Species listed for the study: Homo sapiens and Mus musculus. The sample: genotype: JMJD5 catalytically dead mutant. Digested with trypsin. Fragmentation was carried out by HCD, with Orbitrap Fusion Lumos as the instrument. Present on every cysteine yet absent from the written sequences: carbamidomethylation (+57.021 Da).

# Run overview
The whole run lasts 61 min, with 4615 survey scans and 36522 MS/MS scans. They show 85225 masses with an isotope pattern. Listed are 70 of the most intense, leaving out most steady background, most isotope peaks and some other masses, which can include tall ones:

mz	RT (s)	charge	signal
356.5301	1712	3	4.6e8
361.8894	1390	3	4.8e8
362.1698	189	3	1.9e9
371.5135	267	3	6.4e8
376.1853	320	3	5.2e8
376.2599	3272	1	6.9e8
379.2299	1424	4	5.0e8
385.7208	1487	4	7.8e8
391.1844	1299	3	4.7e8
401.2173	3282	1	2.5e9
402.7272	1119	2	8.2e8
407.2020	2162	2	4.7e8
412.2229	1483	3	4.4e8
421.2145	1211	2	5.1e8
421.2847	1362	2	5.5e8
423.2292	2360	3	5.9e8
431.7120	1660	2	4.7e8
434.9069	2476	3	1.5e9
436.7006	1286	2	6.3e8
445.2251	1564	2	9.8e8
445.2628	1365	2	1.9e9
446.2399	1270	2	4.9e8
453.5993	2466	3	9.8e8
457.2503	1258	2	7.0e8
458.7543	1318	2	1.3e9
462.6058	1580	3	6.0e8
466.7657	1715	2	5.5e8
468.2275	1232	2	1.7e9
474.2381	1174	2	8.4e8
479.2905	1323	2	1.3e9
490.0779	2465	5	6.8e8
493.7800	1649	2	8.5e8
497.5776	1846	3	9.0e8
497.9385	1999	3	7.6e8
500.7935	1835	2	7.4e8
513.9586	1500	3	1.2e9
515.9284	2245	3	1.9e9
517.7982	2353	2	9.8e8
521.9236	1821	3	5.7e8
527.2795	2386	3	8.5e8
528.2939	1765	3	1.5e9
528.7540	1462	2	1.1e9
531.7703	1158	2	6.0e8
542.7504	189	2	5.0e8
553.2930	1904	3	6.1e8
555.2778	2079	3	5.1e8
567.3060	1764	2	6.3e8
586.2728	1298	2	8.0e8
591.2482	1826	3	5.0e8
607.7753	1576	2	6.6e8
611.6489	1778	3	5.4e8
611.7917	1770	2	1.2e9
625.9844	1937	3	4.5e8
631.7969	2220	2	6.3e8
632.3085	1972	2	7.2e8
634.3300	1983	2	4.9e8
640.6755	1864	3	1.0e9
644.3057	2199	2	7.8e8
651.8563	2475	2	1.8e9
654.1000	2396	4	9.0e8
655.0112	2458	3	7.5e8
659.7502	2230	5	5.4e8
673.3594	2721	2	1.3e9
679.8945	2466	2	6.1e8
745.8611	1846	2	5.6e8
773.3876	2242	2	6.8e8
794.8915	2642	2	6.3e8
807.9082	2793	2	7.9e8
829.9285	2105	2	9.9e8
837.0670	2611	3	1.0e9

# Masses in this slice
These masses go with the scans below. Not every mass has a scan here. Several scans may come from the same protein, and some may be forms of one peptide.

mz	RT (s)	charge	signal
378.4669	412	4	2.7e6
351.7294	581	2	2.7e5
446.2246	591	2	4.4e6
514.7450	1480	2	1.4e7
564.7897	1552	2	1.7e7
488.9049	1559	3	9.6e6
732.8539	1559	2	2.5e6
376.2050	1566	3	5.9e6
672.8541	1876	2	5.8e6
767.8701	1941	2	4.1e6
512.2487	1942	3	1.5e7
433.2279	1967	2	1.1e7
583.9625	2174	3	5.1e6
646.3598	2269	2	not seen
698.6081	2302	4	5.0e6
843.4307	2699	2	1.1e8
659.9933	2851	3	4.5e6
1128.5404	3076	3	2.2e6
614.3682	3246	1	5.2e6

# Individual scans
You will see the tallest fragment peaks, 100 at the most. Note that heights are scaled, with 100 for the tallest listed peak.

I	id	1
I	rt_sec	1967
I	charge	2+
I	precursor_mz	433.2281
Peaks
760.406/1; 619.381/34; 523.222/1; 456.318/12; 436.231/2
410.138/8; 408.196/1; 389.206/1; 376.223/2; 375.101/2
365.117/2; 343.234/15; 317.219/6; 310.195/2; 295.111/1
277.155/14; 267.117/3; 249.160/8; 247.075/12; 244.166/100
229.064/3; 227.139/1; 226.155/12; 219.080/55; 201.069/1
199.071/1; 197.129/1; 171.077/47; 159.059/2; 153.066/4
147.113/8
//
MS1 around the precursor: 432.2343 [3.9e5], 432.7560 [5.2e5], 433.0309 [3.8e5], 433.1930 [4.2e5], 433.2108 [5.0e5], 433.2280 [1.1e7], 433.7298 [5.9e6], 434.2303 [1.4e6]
Proposed sequence: DMYLVPK (almost certain)
Peak labels: 147.113: y1, 197.129: VP internal, 219.080: a2, 226.155: y2-H2O, 227.139: y2-NH3, 229.064: b2-H2O, 244.166: y2, 247.075: b2, 249.160: YL-CO internal, 267.117: MY-CO internal, 277.155: YL internal, 295.111: MY internal, 310.195: y5^2+, 343.234: y3, 376.223: YLV internal, 408.196: MYL internal, 410.138: b3, 456.318: y4, 523.222: b4, 619.381: y5

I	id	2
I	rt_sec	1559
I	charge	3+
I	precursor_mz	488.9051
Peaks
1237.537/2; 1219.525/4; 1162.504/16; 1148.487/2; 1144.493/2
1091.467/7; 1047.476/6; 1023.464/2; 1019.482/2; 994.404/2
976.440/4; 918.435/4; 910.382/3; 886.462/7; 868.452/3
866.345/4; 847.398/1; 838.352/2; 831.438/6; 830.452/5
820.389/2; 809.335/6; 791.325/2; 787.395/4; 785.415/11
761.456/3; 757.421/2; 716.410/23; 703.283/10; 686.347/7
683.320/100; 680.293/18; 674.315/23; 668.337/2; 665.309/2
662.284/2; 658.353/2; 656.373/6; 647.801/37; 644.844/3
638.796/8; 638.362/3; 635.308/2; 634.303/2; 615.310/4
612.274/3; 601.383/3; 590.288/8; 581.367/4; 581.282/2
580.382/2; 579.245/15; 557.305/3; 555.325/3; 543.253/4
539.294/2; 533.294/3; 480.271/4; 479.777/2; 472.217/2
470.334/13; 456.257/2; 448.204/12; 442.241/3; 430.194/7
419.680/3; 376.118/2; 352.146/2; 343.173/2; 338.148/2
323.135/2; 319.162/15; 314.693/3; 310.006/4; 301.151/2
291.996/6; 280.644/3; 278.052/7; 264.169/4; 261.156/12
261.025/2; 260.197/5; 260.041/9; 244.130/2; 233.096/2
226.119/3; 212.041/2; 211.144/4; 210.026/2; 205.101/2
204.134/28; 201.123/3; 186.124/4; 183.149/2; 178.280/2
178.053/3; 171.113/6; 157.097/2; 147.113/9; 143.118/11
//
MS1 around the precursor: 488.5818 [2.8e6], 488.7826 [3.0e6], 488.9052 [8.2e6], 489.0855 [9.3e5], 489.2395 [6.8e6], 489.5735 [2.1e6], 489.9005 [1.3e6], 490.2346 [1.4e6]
Proposed sequence: VADRLTETMEDGK (almost certain)
Peak labels: 143.118: a2, 147.113: y1, 171.113: b2, 186.124: y2-H2O, 204.134: y2, 205.101: TM-CO internal, 233.096: TM internal, 301.151: y3-H2O, 319.162: y3, 343.173: ADR internal, 376.118: MED internal, 430.194: y4-H2O, 442.241: b4, 448.204: y4, 456.257: ADRL internal, 555.325: b5, 579.245: y5, 581.282: y10-H2O^2+, 590.288: y10^2+, 638.362: b6-H2O, 638.796: y11-H2O^2+, 647.801: y11^2+, 656.373: b6, 662.284: y6-H2O, 674.315: y12-H2O^2+, 680.293: y6, 683.320: y12^2+, 757.421: a7, 785.415: b7, 791.325: y7-H2O, 809.335: y7, 868.452: b8-H2O, 886.462: b8, 910.382: y8, 1023.464: y9

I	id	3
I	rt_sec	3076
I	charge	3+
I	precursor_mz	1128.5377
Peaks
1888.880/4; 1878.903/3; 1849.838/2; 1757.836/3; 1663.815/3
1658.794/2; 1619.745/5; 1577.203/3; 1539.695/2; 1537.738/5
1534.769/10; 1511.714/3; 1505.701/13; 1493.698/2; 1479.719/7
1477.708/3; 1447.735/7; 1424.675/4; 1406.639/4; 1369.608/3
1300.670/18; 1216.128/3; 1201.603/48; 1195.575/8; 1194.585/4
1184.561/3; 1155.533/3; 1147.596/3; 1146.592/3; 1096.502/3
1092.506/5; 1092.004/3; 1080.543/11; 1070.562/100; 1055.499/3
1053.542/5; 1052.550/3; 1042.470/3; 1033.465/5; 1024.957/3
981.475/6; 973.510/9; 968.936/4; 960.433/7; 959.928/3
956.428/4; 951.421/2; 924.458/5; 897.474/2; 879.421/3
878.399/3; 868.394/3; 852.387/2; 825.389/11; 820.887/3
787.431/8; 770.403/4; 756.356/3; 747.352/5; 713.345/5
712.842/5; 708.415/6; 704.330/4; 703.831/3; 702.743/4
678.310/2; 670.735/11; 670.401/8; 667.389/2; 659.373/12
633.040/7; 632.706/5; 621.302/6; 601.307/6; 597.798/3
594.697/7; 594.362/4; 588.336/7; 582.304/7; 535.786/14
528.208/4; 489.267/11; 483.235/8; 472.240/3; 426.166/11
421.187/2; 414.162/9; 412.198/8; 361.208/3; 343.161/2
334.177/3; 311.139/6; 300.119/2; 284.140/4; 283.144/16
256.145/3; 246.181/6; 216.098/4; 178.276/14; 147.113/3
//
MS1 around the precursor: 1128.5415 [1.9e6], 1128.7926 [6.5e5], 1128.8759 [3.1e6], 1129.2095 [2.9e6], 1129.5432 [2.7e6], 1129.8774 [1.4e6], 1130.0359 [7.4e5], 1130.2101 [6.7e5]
Proposed sequence: FYDPSNDNPSRIVNTESFVMPWQAVQDVK (almost certain)
Peak labels: 147.113: y1, 216.098: NT internal, 246.181: y2, 256.145: PW-CO internal, 283.144: a2, 284.140: PW internal, 300.119: DPS internal, 311.139: b2, 334.177: SFV internal, 343.161: VQD internal, 361.208: y3, 412.198: PWQ internal, 414.162: DPSN internal, 426.166: b3, 472.240: y4-NH3, 483.235: PWQA internal, 489.267: y4, 528.208: PSNDN internal, 535.786: y9^2+, 582.304: PWQAV internal, 588.336: y5, 601.307: y10^2+, 659.373: y6, 667.389: PSRIVN internal, 770.403: y7-NH3, 787.431: y7, 852.387: b15-NH3^2+, 959.928: b17-H2O^2+, 960.433: b17-NH3^2+, 968.936: b17^2+, 973.510: y8, 1033.465: b18-H2O^2+, 1042.470: b18^2+, 1052.550: y9-H2O, 1053.542: y9-NH3, 1070.562: y9, 1092.004: b19^2+, 1092.506: b19^2+ M+1, 1201.603: y10, 1216.128: y21^2+, 1300.670: y11, 1406.639: b12, 1447.735: y12, 1477.708: a13, 1479.719: y26^2+, 1505.701: b13, 1534.769: y13, 1619.745: b14, 1663.815: y14, 1849.838: b16, 1878.903: y16

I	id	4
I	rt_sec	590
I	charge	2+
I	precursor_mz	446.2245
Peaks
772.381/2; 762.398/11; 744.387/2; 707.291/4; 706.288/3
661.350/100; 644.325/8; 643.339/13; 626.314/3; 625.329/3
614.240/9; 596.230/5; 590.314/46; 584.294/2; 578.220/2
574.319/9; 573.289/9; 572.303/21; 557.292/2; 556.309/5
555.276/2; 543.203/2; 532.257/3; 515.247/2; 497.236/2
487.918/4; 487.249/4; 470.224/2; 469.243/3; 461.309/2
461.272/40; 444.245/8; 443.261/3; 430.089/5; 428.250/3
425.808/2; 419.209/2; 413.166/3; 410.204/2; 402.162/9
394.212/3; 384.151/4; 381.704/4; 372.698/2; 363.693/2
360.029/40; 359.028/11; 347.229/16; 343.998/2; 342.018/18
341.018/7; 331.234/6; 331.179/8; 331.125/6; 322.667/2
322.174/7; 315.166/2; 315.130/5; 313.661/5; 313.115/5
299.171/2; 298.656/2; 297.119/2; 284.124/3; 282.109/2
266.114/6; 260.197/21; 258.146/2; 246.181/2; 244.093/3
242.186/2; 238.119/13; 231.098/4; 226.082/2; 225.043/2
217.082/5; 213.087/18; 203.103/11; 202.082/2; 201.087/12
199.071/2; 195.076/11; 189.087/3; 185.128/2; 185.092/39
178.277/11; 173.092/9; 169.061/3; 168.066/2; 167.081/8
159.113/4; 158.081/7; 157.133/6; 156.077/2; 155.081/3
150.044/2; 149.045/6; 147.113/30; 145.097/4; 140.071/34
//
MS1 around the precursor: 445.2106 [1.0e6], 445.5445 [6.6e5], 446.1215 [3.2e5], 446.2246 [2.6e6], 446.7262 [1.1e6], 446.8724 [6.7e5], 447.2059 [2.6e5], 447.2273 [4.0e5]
Proposed sequence: ETAENSLK (almost certain)
Peak labels: 145.097: TA-CO internal, 147.113: y1, 155.081: TA-H2O internal, 173.092: TA internal, 201.087: AE internal, 202.082: NS internal, 203.103: a2, 213.087: b2-H2O, 226.082: EN-H2O internal, 231.098: b2, 242.186: y2-H2O, 244.093: EN internal, 260.197: y2, 284.124: b3-H2O, 297.119: AEN-H2O internal, 313.115: ENS-H2O internal, 315.130: AEN internal, 315.166: NSL internal, 322.174: y6-H2O^2+, 322.667: y6-NH3^2+, 331.125: ENS internal, 331.179: y6^2+, 347.229: y3, 372.698: y7-H2O^2+, 381.704: y7^2+, 402.162: AENS internal, 413.166: b4-H2O, 443.261: y4-H2O, 444.245: y4-NH3, 461.272: y4, 572.303: y5-H2O, 573.289: y5-NH3, 590.314: y5, 614.240: b6-H2O, 643.339: y6-H2O, 644.325: y6-NH3, 661.350: y6, 744.387: y7-H2O, 762.398: y7

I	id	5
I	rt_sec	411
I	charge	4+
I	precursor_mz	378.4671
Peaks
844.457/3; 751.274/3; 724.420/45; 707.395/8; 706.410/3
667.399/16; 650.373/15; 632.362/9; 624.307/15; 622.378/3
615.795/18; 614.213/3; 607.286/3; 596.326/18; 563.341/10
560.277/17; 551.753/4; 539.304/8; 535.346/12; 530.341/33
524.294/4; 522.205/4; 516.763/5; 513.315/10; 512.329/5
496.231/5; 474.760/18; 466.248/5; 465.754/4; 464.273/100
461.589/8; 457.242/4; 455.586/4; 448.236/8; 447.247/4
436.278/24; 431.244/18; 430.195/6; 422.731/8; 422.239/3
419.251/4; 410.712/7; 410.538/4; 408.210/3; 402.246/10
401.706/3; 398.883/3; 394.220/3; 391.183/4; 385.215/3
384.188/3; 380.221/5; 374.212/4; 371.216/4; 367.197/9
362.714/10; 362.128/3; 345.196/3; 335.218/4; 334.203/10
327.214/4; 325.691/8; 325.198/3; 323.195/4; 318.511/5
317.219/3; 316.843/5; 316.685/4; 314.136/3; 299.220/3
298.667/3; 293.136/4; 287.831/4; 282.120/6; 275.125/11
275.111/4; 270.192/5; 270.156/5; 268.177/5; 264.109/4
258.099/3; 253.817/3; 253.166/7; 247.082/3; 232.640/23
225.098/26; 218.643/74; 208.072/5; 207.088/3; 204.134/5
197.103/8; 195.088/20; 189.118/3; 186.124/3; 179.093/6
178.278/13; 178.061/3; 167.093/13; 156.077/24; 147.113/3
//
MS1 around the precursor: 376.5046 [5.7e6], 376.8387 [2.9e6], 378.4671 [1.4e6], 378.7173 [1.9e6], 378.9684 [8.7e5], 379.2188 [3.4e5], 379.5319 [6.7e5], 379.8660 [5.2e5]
Proposed sequence: LRGHVSHGHGRIGK (almost certain)
Peak labels: 147.113: y1, 167.093: GH-CO internal, 186.124: y2-H2O, 195.088: GH internal, 197.103: SH-CO internal, 204.134: y2, 207.088: SH-H2O internal, 225.098: SH internal, 232.640: b4^2+, 253.166: b2-NH3, 264.109: SHG-H2O internal, 270.192: b2, 282.120: SHG internal, 287.831: y8^3+, 299.220: a3, 316.685: b6-H2O^2+, 316.843: y9^3+, 317.219: y3, 325.691: b6^2+, 327.214: b3, 334.203: y6^2+, 362.714: y7^2+, 374.212: precursor-NH3^4+, 385.215: b7-H2O^2+, 394.220: b7^2+, 398.883: b11^3+, 408.210: GHGR internal, 422.731: b8^2+, 431.244: y8^2+, 436.278: a4, 447.247: b4-NH3, 455.586: b13^3+, 464.273: b4, 465.754: y9-H2O^2+, 466.248: y9-NH3^2+, 474.760: y9^2+, 513.315: y5-NH3, 524.294: y10^2+, 530.341: y5, 535.346: a5, 563.341: b5, 622.378: a6, 632.362: b6-H2O, 650.373: b6, 667.399: y6, 707.395: y7-NH3, 724.420: y7, 844.457: b8

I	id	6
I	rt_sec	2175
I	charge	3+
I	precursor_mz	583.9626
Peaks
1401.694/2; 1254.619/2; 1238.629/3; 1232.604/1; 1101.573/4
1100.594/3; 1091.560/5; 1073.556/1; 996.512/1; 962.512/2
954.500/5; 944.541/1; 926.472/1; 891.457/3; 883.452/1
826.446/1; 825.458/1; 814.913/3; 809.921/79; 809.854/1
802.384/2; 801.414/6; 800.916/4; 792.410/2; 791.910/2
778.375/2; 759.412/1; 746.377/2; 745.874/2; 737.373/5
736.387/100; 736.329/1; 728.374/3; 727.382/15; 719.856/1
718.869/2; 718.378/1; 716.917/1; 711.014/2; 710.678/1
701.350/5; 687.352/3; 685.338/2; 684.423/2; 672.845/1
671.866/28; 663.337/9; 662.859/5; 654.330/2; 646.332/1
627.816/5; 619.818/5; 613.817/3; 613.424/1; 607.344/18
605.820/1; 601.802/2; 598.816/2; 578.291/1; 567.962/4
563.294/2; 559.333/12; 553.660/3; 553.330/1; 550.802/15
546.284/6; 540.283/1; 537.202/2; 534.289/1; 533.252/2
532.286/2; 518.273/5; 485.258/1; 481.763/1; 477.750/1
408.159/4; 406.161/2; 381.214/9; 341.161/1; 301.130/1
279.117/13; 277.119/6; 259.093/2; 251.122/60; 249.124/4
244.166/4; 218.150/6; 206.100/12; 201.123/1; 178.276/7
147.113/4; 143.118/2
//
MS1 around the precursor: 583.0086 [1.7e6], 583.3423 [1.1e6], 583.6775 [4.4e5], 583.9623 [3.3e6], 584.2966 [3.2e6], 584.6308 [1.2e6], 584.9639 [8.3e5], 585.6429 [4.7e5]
Proposed sequence: MFEELGQRLQHYAK (almost certain)
Peak labels: 147.113: y1, 201.123: y2-NH3, 218.150: y2, 249.124: FE-CO internal, 251.122: a2, 259.093: EE internal, 277.119: FE internal, 279.117: b2, 301.130: HY internal, 381.214: y3, 406.161: FEE internal, 408.159: b3, 518.273: y4, 537.202: b4, 540.283: y13^3+, 550.802: y9^2+, 578.291: precursor-NH3^3+, 607.344: y10^2+, 646.332: y5, 662.859: y11-H2O^2+, 671.866: y11^2+, 685.338: b11^2+, 727.382: y12-H2O^2+, 736.387: y12^2+, 759.412: y6, 800.916: y13-H2O^2+, 801.414: y13-NH3^2+, 802.384: b13^2+, 809.921: y13^2+, 1100.594: y9, 1232.604: b10

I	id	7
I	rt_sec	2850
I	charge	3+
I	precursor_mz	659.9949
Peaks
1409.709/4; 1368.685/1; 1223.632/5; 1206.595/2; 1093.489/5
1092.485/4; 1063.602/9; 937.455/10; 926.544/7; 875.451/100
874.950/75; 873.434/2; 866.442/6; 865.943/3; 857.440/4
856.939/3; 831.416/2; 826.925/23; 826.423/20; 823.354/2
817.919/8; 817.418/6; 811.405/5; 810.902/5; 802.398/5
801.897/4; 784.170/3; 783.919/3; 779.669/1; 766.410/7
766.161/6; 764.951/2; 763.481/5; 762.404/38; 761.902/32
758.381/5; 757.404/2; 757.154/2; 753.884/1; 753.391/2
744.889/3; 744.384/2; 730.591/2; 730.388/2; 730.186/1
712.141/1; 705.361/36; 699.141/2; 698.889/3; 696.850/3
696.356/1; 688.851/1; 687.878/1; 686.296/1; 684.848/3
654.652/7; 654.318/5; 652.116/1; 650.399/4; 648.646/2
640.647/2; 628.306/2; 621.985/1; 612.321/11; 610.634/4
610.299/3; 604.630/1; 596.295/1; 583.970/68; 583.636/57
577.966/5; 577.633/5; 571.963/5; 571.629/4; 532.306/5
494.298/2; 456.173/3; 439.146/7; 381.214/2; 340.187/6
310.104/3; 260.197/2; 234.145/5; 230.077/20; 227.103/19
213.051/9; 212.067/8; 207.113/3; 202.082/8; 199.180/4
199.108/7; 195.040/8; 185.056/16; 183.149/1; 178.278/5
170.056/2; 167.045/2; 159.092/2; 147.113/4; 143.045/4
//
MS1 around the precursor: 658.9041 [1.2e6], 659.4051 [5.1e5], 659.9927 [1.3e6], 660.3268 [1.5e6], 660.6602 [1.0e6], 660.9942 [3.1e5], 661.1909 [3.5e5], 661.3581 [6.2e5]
Proposed sequence: DNPEIWCHYLRLFSK (almost certain)
Peak labels: 147.113: y1, 159.092: immonium W, 202.082: a2, 212.067: b2-H2O, 213.051: b2-NH3, 230.077: b2, 234.145: y2, 310.104: b3-NH3, 340.187: PEI internal, 381.214: y3, 439.146: b4-NH3, 456.173: b4, 494.298: y4, 532.306: y8^2+, 583.636: y13^3+, 583.970: y13^3+ M+1, 612.321: y9^2+, 650.399: y5, 654.318: precursor-NH3^3+, 654.652: precursor-NH3^3+ M+1, 686.296: PEIWC internal, 696.356: y10-H2O^2+, 696.850: y10-NH3^2+, 705.361: y10^2+, 753.391: y11-NH3^2+, 761.902: y11^2+, 762.404: y11^2+ M+1, 763.481: y6, 817.418: y12-H2O^2+, 817.919: y12-H2O^2+ M+1, 823.354: PEIWCH internal, 826.423: y12^2+, 826.925: y12^2+ M+1, 865.943: y13-H2O^2+, 866.442: y13-NH3^2+, 874.950: y13^2+, 875.451: y13^2+ M+1, 926.544: y7, 1063.602: y8, 1223.632: y9, 1409.709: y10

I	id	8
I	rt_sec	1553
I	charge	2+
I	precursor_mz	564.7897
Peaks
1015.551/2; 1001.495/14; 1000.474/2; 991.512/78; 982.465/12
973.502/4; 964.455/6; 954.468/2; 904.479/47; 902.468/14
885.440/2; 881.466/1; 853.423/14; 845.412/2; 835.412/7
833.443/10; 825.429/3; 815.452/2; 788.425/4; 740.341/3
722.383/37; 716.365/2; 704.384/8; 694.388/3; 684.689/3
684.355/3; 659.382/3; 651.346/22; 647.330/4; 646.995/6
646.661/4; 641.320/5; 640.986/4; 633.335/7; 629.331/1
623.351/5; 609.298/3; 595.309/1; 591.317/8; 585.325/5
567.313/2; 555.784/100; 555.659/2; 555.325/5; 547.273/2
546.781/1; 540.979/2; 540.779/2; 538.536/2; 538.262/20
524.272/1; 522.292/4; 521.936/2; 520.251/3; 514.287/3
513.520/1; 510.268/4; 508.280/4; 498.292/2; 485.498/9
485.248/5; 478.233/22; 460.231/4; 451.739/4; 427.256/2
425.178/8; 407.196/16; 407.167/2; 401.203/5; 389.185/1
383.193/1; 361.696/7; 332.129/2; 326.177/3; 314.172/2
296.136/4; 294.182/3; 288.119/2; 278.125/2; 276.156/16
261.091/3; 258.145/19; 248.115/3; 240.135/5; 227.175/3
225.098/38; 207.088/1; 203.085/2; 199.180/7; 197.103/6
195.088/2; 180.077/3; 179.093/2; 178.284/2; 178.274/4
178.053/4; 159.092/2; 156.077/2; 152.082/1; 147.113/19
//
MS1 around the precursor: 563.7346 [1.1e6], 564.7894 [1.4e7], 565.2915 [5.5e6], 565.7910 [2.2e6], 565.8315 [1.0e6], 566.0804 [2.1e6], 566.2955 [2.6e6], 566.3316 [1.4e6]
Proposed sequence: HSAELIAMEK (almost certain)
Peak labels: 147.113: y1, 197.103: a2, 199.180: LI-CO internal, 203.085: AM internal, 207.088: b2-H2O, 225.098: b2, 227.175: LI internal, 258.145: y2-H2O, 261.091: ME internal, 276.156: y2, 278.125: b3-H2O, 288.119: SAE internal, 296.136: b3, 314.172: AEL internal, 326.177: b6^2+, 332.129: AME internal, 361.696: b7^2+, 389.185: y3-H2O, 401.203: SAEL internal, 407.167: b4-H2O, 407.196: y3, 425.178: b4, 427.256: AELI internal, 478.233: y4, 510.268: a5, 520.251: b5-H2O, 538.262: b5, 555.784: precursor-H2O^2+, 591.317: y5, 623.351: a6, 633.335: b6-H2O, 651.346: b6, 694.388: a7, 722.383: b7, 825.429: a8, 833.443: y7, 835.412: b8-H2O, 853.423: b8, 904.479: y8, 954.468: a9, 964.455: b9-H2O, 973.502: y9-H2O, 982.465: b9, 991.512: y9

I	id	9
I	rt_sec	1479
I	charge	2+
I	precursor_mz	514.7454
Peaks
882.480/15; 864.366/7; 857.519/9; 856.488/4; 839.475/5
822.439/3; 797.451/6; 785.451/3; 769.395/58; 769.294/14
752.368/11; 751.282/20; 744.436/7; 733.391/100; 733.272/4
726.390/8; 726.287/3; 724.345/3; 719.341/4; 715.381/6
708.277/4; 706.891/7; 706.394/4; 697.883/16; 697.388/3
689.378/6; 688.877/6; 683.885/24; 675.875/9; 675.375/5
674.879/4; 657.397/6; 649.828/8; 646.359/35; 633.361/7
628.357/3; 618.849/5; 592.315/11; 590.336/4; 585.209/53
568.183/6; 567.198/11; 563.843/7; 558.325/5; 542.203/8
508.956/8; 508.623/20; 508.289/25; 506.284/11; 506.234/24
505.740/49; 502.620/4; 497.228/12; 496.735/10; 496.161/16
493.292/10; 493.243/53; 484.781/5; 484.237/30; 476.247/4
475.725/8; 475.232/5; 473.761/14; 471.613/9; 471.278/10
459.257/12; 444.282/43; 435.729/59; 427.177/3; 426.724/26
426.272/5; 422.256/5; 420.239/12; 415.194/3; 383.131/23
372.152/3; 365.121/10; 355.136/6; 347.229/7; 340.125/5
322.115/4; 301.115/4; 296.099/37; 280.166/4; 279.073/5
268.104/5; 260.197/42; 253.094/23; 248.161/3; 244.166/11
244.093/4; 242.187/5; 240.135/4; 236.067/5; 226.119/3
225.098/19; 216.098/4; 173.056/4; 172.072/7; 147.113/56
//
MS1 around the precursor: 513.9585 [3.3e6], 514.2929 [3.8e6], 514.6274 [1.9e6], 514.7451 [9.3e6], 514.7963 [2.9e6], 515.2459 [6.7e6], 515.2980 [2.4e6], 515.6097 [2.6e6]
Proposed sequence: [Carbamyl]-DHSMAPSLK (highly likely)
Peak labels: 147.113: y1, 225.098: HS internal, 242.187: y2-H2O, 260.197: y2, 268.104: a2, 296.099: b2, 347.229: y3, 355.136: a3, 365.121: b3-H2O, 383.131: b3, 426.272: y4-H2O, 426.724: y8-H2O^2+, 427.177: HSMA internal, 435.729: y8^2+, 444.282: y4, 496.161: b4-H2O, 505.740: precursor-H2O^2+, 506.234: precursor-NH3^2+, 567.198: b5-H2O, 585.209: b5, 646.359: y6, 715.381: y7-H2O, 733.391: y7, 751.282: b7-H2O, 769.294: b7, 864.366: b8-H2O

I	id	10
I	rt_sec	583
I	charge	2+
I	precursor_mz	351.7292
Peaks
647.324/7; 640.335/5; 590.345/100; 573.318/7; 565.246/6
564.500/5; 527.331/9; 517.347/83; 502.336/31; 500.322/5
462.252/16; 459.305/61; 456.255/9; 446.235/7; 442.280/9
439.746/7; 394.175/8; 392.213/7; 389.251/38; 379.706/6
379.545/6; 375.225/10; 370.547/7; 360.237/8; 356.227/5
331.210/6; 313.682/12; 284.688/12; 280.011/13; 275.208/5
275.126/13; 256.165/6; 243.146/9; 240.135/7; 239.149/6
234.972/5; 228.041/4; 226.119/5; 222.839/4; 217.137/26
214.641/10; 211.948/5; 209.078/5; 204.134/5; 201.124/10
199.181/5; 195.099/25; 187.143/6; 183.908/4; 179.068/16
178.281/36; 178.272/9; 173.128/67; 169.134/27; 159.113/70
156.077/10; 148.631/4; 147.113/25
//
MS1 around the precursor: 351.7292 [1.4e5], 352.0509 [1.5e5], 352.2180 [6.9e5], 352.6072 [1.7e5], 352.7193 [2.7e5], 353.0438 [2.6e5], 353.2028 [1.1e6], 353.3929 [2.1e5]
Proposed sequence: no confident match

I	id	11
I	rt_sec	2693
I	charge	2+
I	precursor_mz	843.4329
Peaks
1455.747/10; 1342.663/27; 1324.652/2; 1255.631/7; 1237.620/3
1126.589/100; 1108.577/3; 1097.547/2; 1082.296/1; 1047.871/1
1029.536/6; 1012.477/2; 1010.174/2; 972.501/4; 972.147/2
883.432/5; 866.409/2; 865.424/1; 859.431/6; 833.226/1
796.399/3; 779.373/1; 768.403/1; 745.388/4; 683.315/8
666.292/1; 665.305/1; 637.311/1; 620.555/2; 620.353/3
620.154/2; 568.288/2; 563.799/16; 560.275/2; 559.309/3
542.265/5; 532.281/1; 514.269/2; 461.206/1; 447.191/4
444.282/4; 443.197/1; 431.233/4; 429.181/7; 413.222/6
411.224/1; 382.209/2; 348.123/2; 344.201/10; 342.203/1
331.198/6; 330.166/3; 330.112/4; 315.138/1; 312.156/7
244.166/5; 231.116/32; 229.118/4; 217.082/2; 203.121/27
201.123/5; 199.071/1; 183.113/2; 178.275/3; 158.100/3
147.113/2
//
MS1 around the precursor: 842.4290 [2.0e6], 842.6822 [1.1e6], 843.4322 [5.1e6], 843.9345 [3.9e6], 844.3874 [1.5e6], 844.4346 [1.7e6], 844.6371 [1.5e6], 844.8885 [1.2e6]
Proposed sequence: MVISEPGLNWDISPK (almost certain)
Peak labels: 147.113: y1, 183.113: IS-H2O internal, 199.071: SE-H2O internal, 201.123: IS internal, 203.121: a2, 217.082: SE internal, 229.118: DI internal, 231.116: b2, 244.166: y2, 312.156: ISE-H2O internal, 330.166: ISE internal, 331.198: y3, 344.201: b3, 382.209: PGLN internal, 413.222: b4-H2O, 431.233: b4, 444.282: y4, 532.281: a5, 542.265: b5-H2O, 559.309: y5, 560.275: b5, 563.799: y10^2+, 568.288: PGLNW internal, 683.315: PGLNWD internal, 745.388: y6, 859.431: y7, 1029.536: y9, 1108.577: y10-H2O, 1126.589: y10, 1237.620: y11-H2O, 1255.631: y11, 1324.652: y12-H2O, 1342.663: y12, 1455.747: y13

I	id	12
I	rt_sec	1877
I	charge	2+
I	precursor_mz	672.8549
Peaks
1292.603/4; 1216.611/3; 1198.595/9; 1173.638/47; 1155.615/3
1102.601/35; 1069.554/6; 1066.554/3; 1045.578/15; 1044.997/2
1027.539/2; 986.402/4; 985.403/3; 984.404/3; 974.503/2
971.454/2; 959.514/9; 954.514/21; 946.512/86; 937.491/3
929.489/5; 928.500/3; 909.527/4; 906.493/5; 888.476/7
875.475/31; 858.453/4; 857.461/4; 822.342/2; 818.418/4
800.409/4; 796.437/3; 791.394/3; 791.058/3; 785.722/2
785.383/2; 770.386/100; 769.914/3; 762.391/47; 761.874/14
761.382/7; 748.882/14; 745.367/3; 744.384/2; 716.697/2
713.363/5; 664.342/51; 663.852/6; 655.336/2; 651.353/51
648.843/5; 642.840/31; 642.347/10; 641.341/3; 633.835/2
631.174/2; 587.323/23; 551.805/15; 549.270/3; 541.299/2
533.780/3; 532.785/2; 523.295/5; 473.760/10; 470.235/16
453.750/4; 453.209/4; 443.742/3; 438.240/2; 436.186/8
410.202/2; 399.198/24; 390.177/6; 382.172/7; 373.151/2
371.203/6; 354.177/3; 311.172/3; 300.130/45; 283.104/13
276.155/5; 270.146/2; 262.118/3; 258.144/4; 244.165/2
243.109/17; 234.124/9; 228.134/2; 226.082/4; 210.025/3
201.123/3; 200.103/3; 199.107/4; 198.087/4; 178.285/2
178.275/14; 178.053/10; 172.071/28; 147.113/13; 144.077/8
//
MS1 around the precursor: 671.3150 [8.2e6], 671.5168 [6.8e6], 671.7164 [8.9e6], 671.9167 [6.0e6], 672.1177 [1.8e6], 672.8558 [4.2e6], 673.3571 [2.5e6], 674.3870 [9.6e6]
Proposed sequence: [Carbamyl]-QAGVAIGRLCEK (highly likely)
Peak labels: 144.077: a1, 147.113: y1, 172.071: b1, 226.082: b2-NH3, 228.134: AGV internal, 243.109: b2, 258.144: y2-H2O, 276.155: y2, 283.104: b3-NH3, 300.130: b3, 371.203: a4, 382.172: b4-NH3, 399.198: b4, 436.186: y3, 438.240: y7^2+, 453.209: b5-NH3, 470.235: b5, 473.760: y8^2+, 523.295: y9^2+, 549.270: y4, 551.805: y10^2+, 587.323: y11^2+, 663.852: precursor-H2O^2+, 664.342: precursor-NH3^2+, 744.384: y6-H2O, 745.367: y6-NH3, 762.391: y6, 796.437: b8, 857.461: y7-H2O, 858.453: y7-NH3, 875.475: y7, 909.527: b9, 928.500: y8-H2O, 929.489: y8-NH3, 946.512: y8, 1045.578: y9, 1069.554: b10, 1102.601: y10, 1173.638: y11, 1198.595: b11

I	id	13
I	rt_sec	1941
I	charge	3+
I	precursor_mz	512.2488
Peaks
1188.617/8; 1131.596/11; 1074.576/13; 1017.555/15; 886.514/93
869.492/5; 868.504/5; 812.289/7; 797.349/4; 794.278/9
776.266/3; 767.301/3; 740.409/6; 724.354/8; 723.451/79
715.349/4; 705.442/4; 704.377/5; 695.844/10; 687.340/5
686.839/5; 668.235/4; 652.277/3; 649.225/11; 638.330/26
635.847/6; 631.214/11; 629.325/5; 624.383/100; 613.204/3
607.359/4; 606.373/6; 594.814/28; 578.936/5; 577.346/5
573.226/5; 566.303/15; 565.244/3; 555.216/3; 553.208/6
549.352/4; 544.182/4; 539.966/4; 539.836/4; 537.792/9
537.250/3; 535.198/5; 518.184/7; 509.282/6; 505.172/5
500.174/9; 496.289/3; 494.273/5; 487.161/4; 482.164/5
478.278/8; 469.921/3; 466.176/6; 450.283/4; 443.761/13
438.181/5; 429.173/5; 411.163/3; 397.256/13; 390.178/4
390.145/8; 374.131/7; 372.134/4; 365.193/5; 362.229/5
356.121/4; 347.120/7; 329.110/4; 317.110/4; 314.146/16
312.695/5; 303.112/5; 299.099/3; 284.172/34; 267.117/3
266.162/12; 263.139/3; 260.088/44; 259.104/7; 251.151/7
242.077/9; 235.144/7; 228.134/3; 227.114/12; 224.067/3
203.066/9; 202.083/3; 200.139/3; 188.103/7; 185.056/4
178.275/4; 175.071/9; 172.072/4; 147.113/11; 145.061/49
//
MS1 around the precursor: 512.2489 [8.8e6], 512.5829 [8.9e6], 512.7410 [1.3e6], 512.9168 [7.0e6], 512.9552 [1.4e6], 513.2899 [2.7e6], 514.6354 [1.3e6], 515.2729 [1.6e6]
Proposed sequence: SGDSGGGMYVINLHK (almost certain)
Peak labels: 145.061: b2, 147.113: y1, 172.072: GGG internal, 175.071: DS-CO internal, 185.056: DS-H2O internal, 200.139: IN-CO internal, 202.083: SGG internal, 203.066: DS internal, 228.134: IN internal, 235.144: YV-CO internal, 242.077: b3-H2O, 251.151: LH internal, 259.104: SGGG internal, 260.088: b3, 263.139: YV internal, 266.162: y2-H2O, 284.172: y2, 303.112: GGGM internal, 312.695: y5^2+, 317.110: GDSG internal, 329.110: b4-H2O, 347.120: b4, 362.229: y6^2+, 365.193: NLH internal, 397.256: y3, 443.761: y7^2+, 478.278: INLH internal, 494.273: y4-NH3, 500.174: b7-H2O, 509.282: y8^2+, 518.184: b7, 537.792: y9^2+, 566.303: y10^2+, 594.814: y11^2+, 607.359: y5-NH3, 624.383: y5, 629.325: y12-H2O^2+, 631.214: b8-H2O, 638.330: y12^2+, 649.225: b8, 686.839: y13-H2O^2+, 687.340: y13-H2O^2+ M+1, 695.844: y13^2+, 715.349: y14-H2O^2+, 723.451: y6, 724.354: y14^2+, 794.278: b9-H2O, 812.289: b9, 869.492: y7-NH3, 886.514: y7, 1017.555: y8, 1074.576: y9, 1131.596: y10, 1188.617: y11

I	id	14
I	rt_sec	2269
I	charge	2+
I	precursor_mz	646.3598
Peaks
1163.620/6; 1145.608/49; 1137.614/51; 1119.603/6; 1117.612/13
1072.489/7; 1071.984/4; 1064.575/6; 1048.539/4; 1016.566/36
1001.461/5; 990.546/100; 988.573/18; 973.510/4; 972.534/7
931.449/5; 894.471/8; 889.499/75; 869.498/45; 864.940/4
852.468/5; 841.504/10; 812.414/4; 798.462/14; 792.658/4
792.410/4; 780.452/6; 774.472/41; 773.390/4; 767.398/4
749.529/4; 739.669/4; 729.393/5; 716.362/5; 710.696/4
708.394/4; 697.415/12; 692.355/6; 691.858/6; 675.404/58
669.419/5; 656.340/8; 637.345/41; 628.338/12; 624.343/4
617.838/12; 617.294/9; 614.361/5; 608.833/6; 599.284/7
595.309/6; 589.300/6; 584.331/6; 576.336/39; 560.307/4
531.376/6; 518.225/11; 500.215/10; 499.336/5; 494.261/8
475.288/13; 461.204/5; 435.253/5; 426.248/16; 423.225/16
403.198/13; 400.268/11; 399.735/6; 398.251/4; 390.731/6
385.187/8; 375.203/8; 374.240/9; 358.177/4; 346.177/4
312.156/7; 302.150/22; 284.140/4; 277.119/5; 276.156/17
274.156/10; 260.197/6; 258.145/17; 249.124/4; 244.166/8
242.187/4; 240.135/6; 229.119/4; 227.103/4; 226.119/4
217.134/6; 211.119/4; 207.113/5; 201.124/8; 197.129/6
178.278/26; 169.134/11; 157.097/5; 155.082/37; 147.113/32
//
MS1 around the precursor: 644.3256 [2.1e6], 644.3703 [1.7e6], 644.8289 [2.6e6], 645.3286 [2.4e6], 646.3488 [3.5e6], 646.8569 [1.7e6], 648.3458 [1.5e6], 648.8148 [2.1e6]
Proposed sequence: ARAVWLTAFEK (almost certain)
Peak labels: 147.113: y1, 211.119: b2-NH3, 258.145: y2-H2O, 276.156: y2, 390.731: b7-H2O^2+, 398.251: b4, 399.735: b7^2+, 423.225: y3, 426.248: b8-H2O^2+, 435.253: b8^2+, 494.261: y4, 584.331: b5, 595.309: y5, 669.419: a6, 697.415: b6, 708.394: y6, 780.452: b7-H2O, 798.462: b7, 841.504: a8, 852.468: b8-NH3, 869.498: b8, 894.471: y7, 988.573: a9, 1016.566: b9, 1064.575: y9, 1117.612: a10, 1145.608: b10
Looks chimeric with: GPFTDVVTTNLK [z=2] - 155.082: b2, 260.197: y2, 302.150: b3, 374.240: y3, 403.198: b4, 475.288: y4, 518.225: b5, 576.336: y5, 617.294: b6, 675.404: y6, 716.362: b7, 774.472: y7, 889.499: y8, 990.546: y9, 1137.614: y10

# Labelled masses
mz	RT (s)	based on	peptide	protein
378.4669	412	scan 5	LRGHVSHGHGRIGK	RPL27A
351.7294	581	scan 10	unknown	-
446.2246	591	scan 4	ETAENSLK	HSPH1
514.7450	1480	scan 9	[Carbamyl]-DHSMAPSLK	ICE2
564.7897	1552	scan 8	HSAELIAMEK	ZFC3H1
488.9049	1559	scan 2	VADRLTETMEDGK	POLR3C
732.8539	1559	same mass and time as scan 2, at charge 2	VADRLTETMEDGK	POLR3C
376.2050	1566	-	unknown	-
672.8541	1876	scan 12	[Carbamyl]-QAGVAIGRLCEK	PHF5A
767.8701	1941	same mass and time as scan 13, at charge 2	SGDSGGGMYVINLHK	POLR3C
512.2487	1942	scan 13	SGDSGGGMYVINLHK	POLR3C
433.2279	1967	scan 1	DMYLVPK	POLR3C
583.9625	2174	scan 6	MFEELGQRLQHYAK	HSPH1
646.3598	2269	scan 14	ARAVWLTAFEK	ZFC3H1
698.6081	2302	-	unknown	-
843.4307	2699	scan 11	MVISEPGLNWDISPK	ICE2
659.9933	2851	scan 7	DNPEIWCHYLRLFSK	ZFC3H1
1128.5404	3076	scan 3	FYDPSNDNPSRIVNTESFVMPWQAVQDVK	ZFC3H1
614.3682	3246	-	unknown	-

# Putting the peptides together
- Scans 1, 2 and 13: 3 peptides of DNA-directed RNA polymerase III subunit RPC3 (POLR3C, Q9BUI4). These scans cover residues 125-137, 186-192 and 326-340 of its 534 residues.
- Scans 3, 7, 8 and 14: 4 peptides of Zinc finger C3H1 domain-containing protein (ZFC3H1, O60293). These scans cover residues 957-966, 1399-1413, 1542-1570 and 1655-1665 of its 1989 residues.
- Scans 4 and 6: 2 peptides of Heat shock protein 105 kDa (HSPH1, Q92598). These scans cover residues 127-134 and 715-728 of its 858 residues.
- Scans 9 and 11: 2 peptides of Little elongation complex subunit 2 (ICE2, Q659A1). These scans cover residues 5-19 and 33-41 of its 982 residues.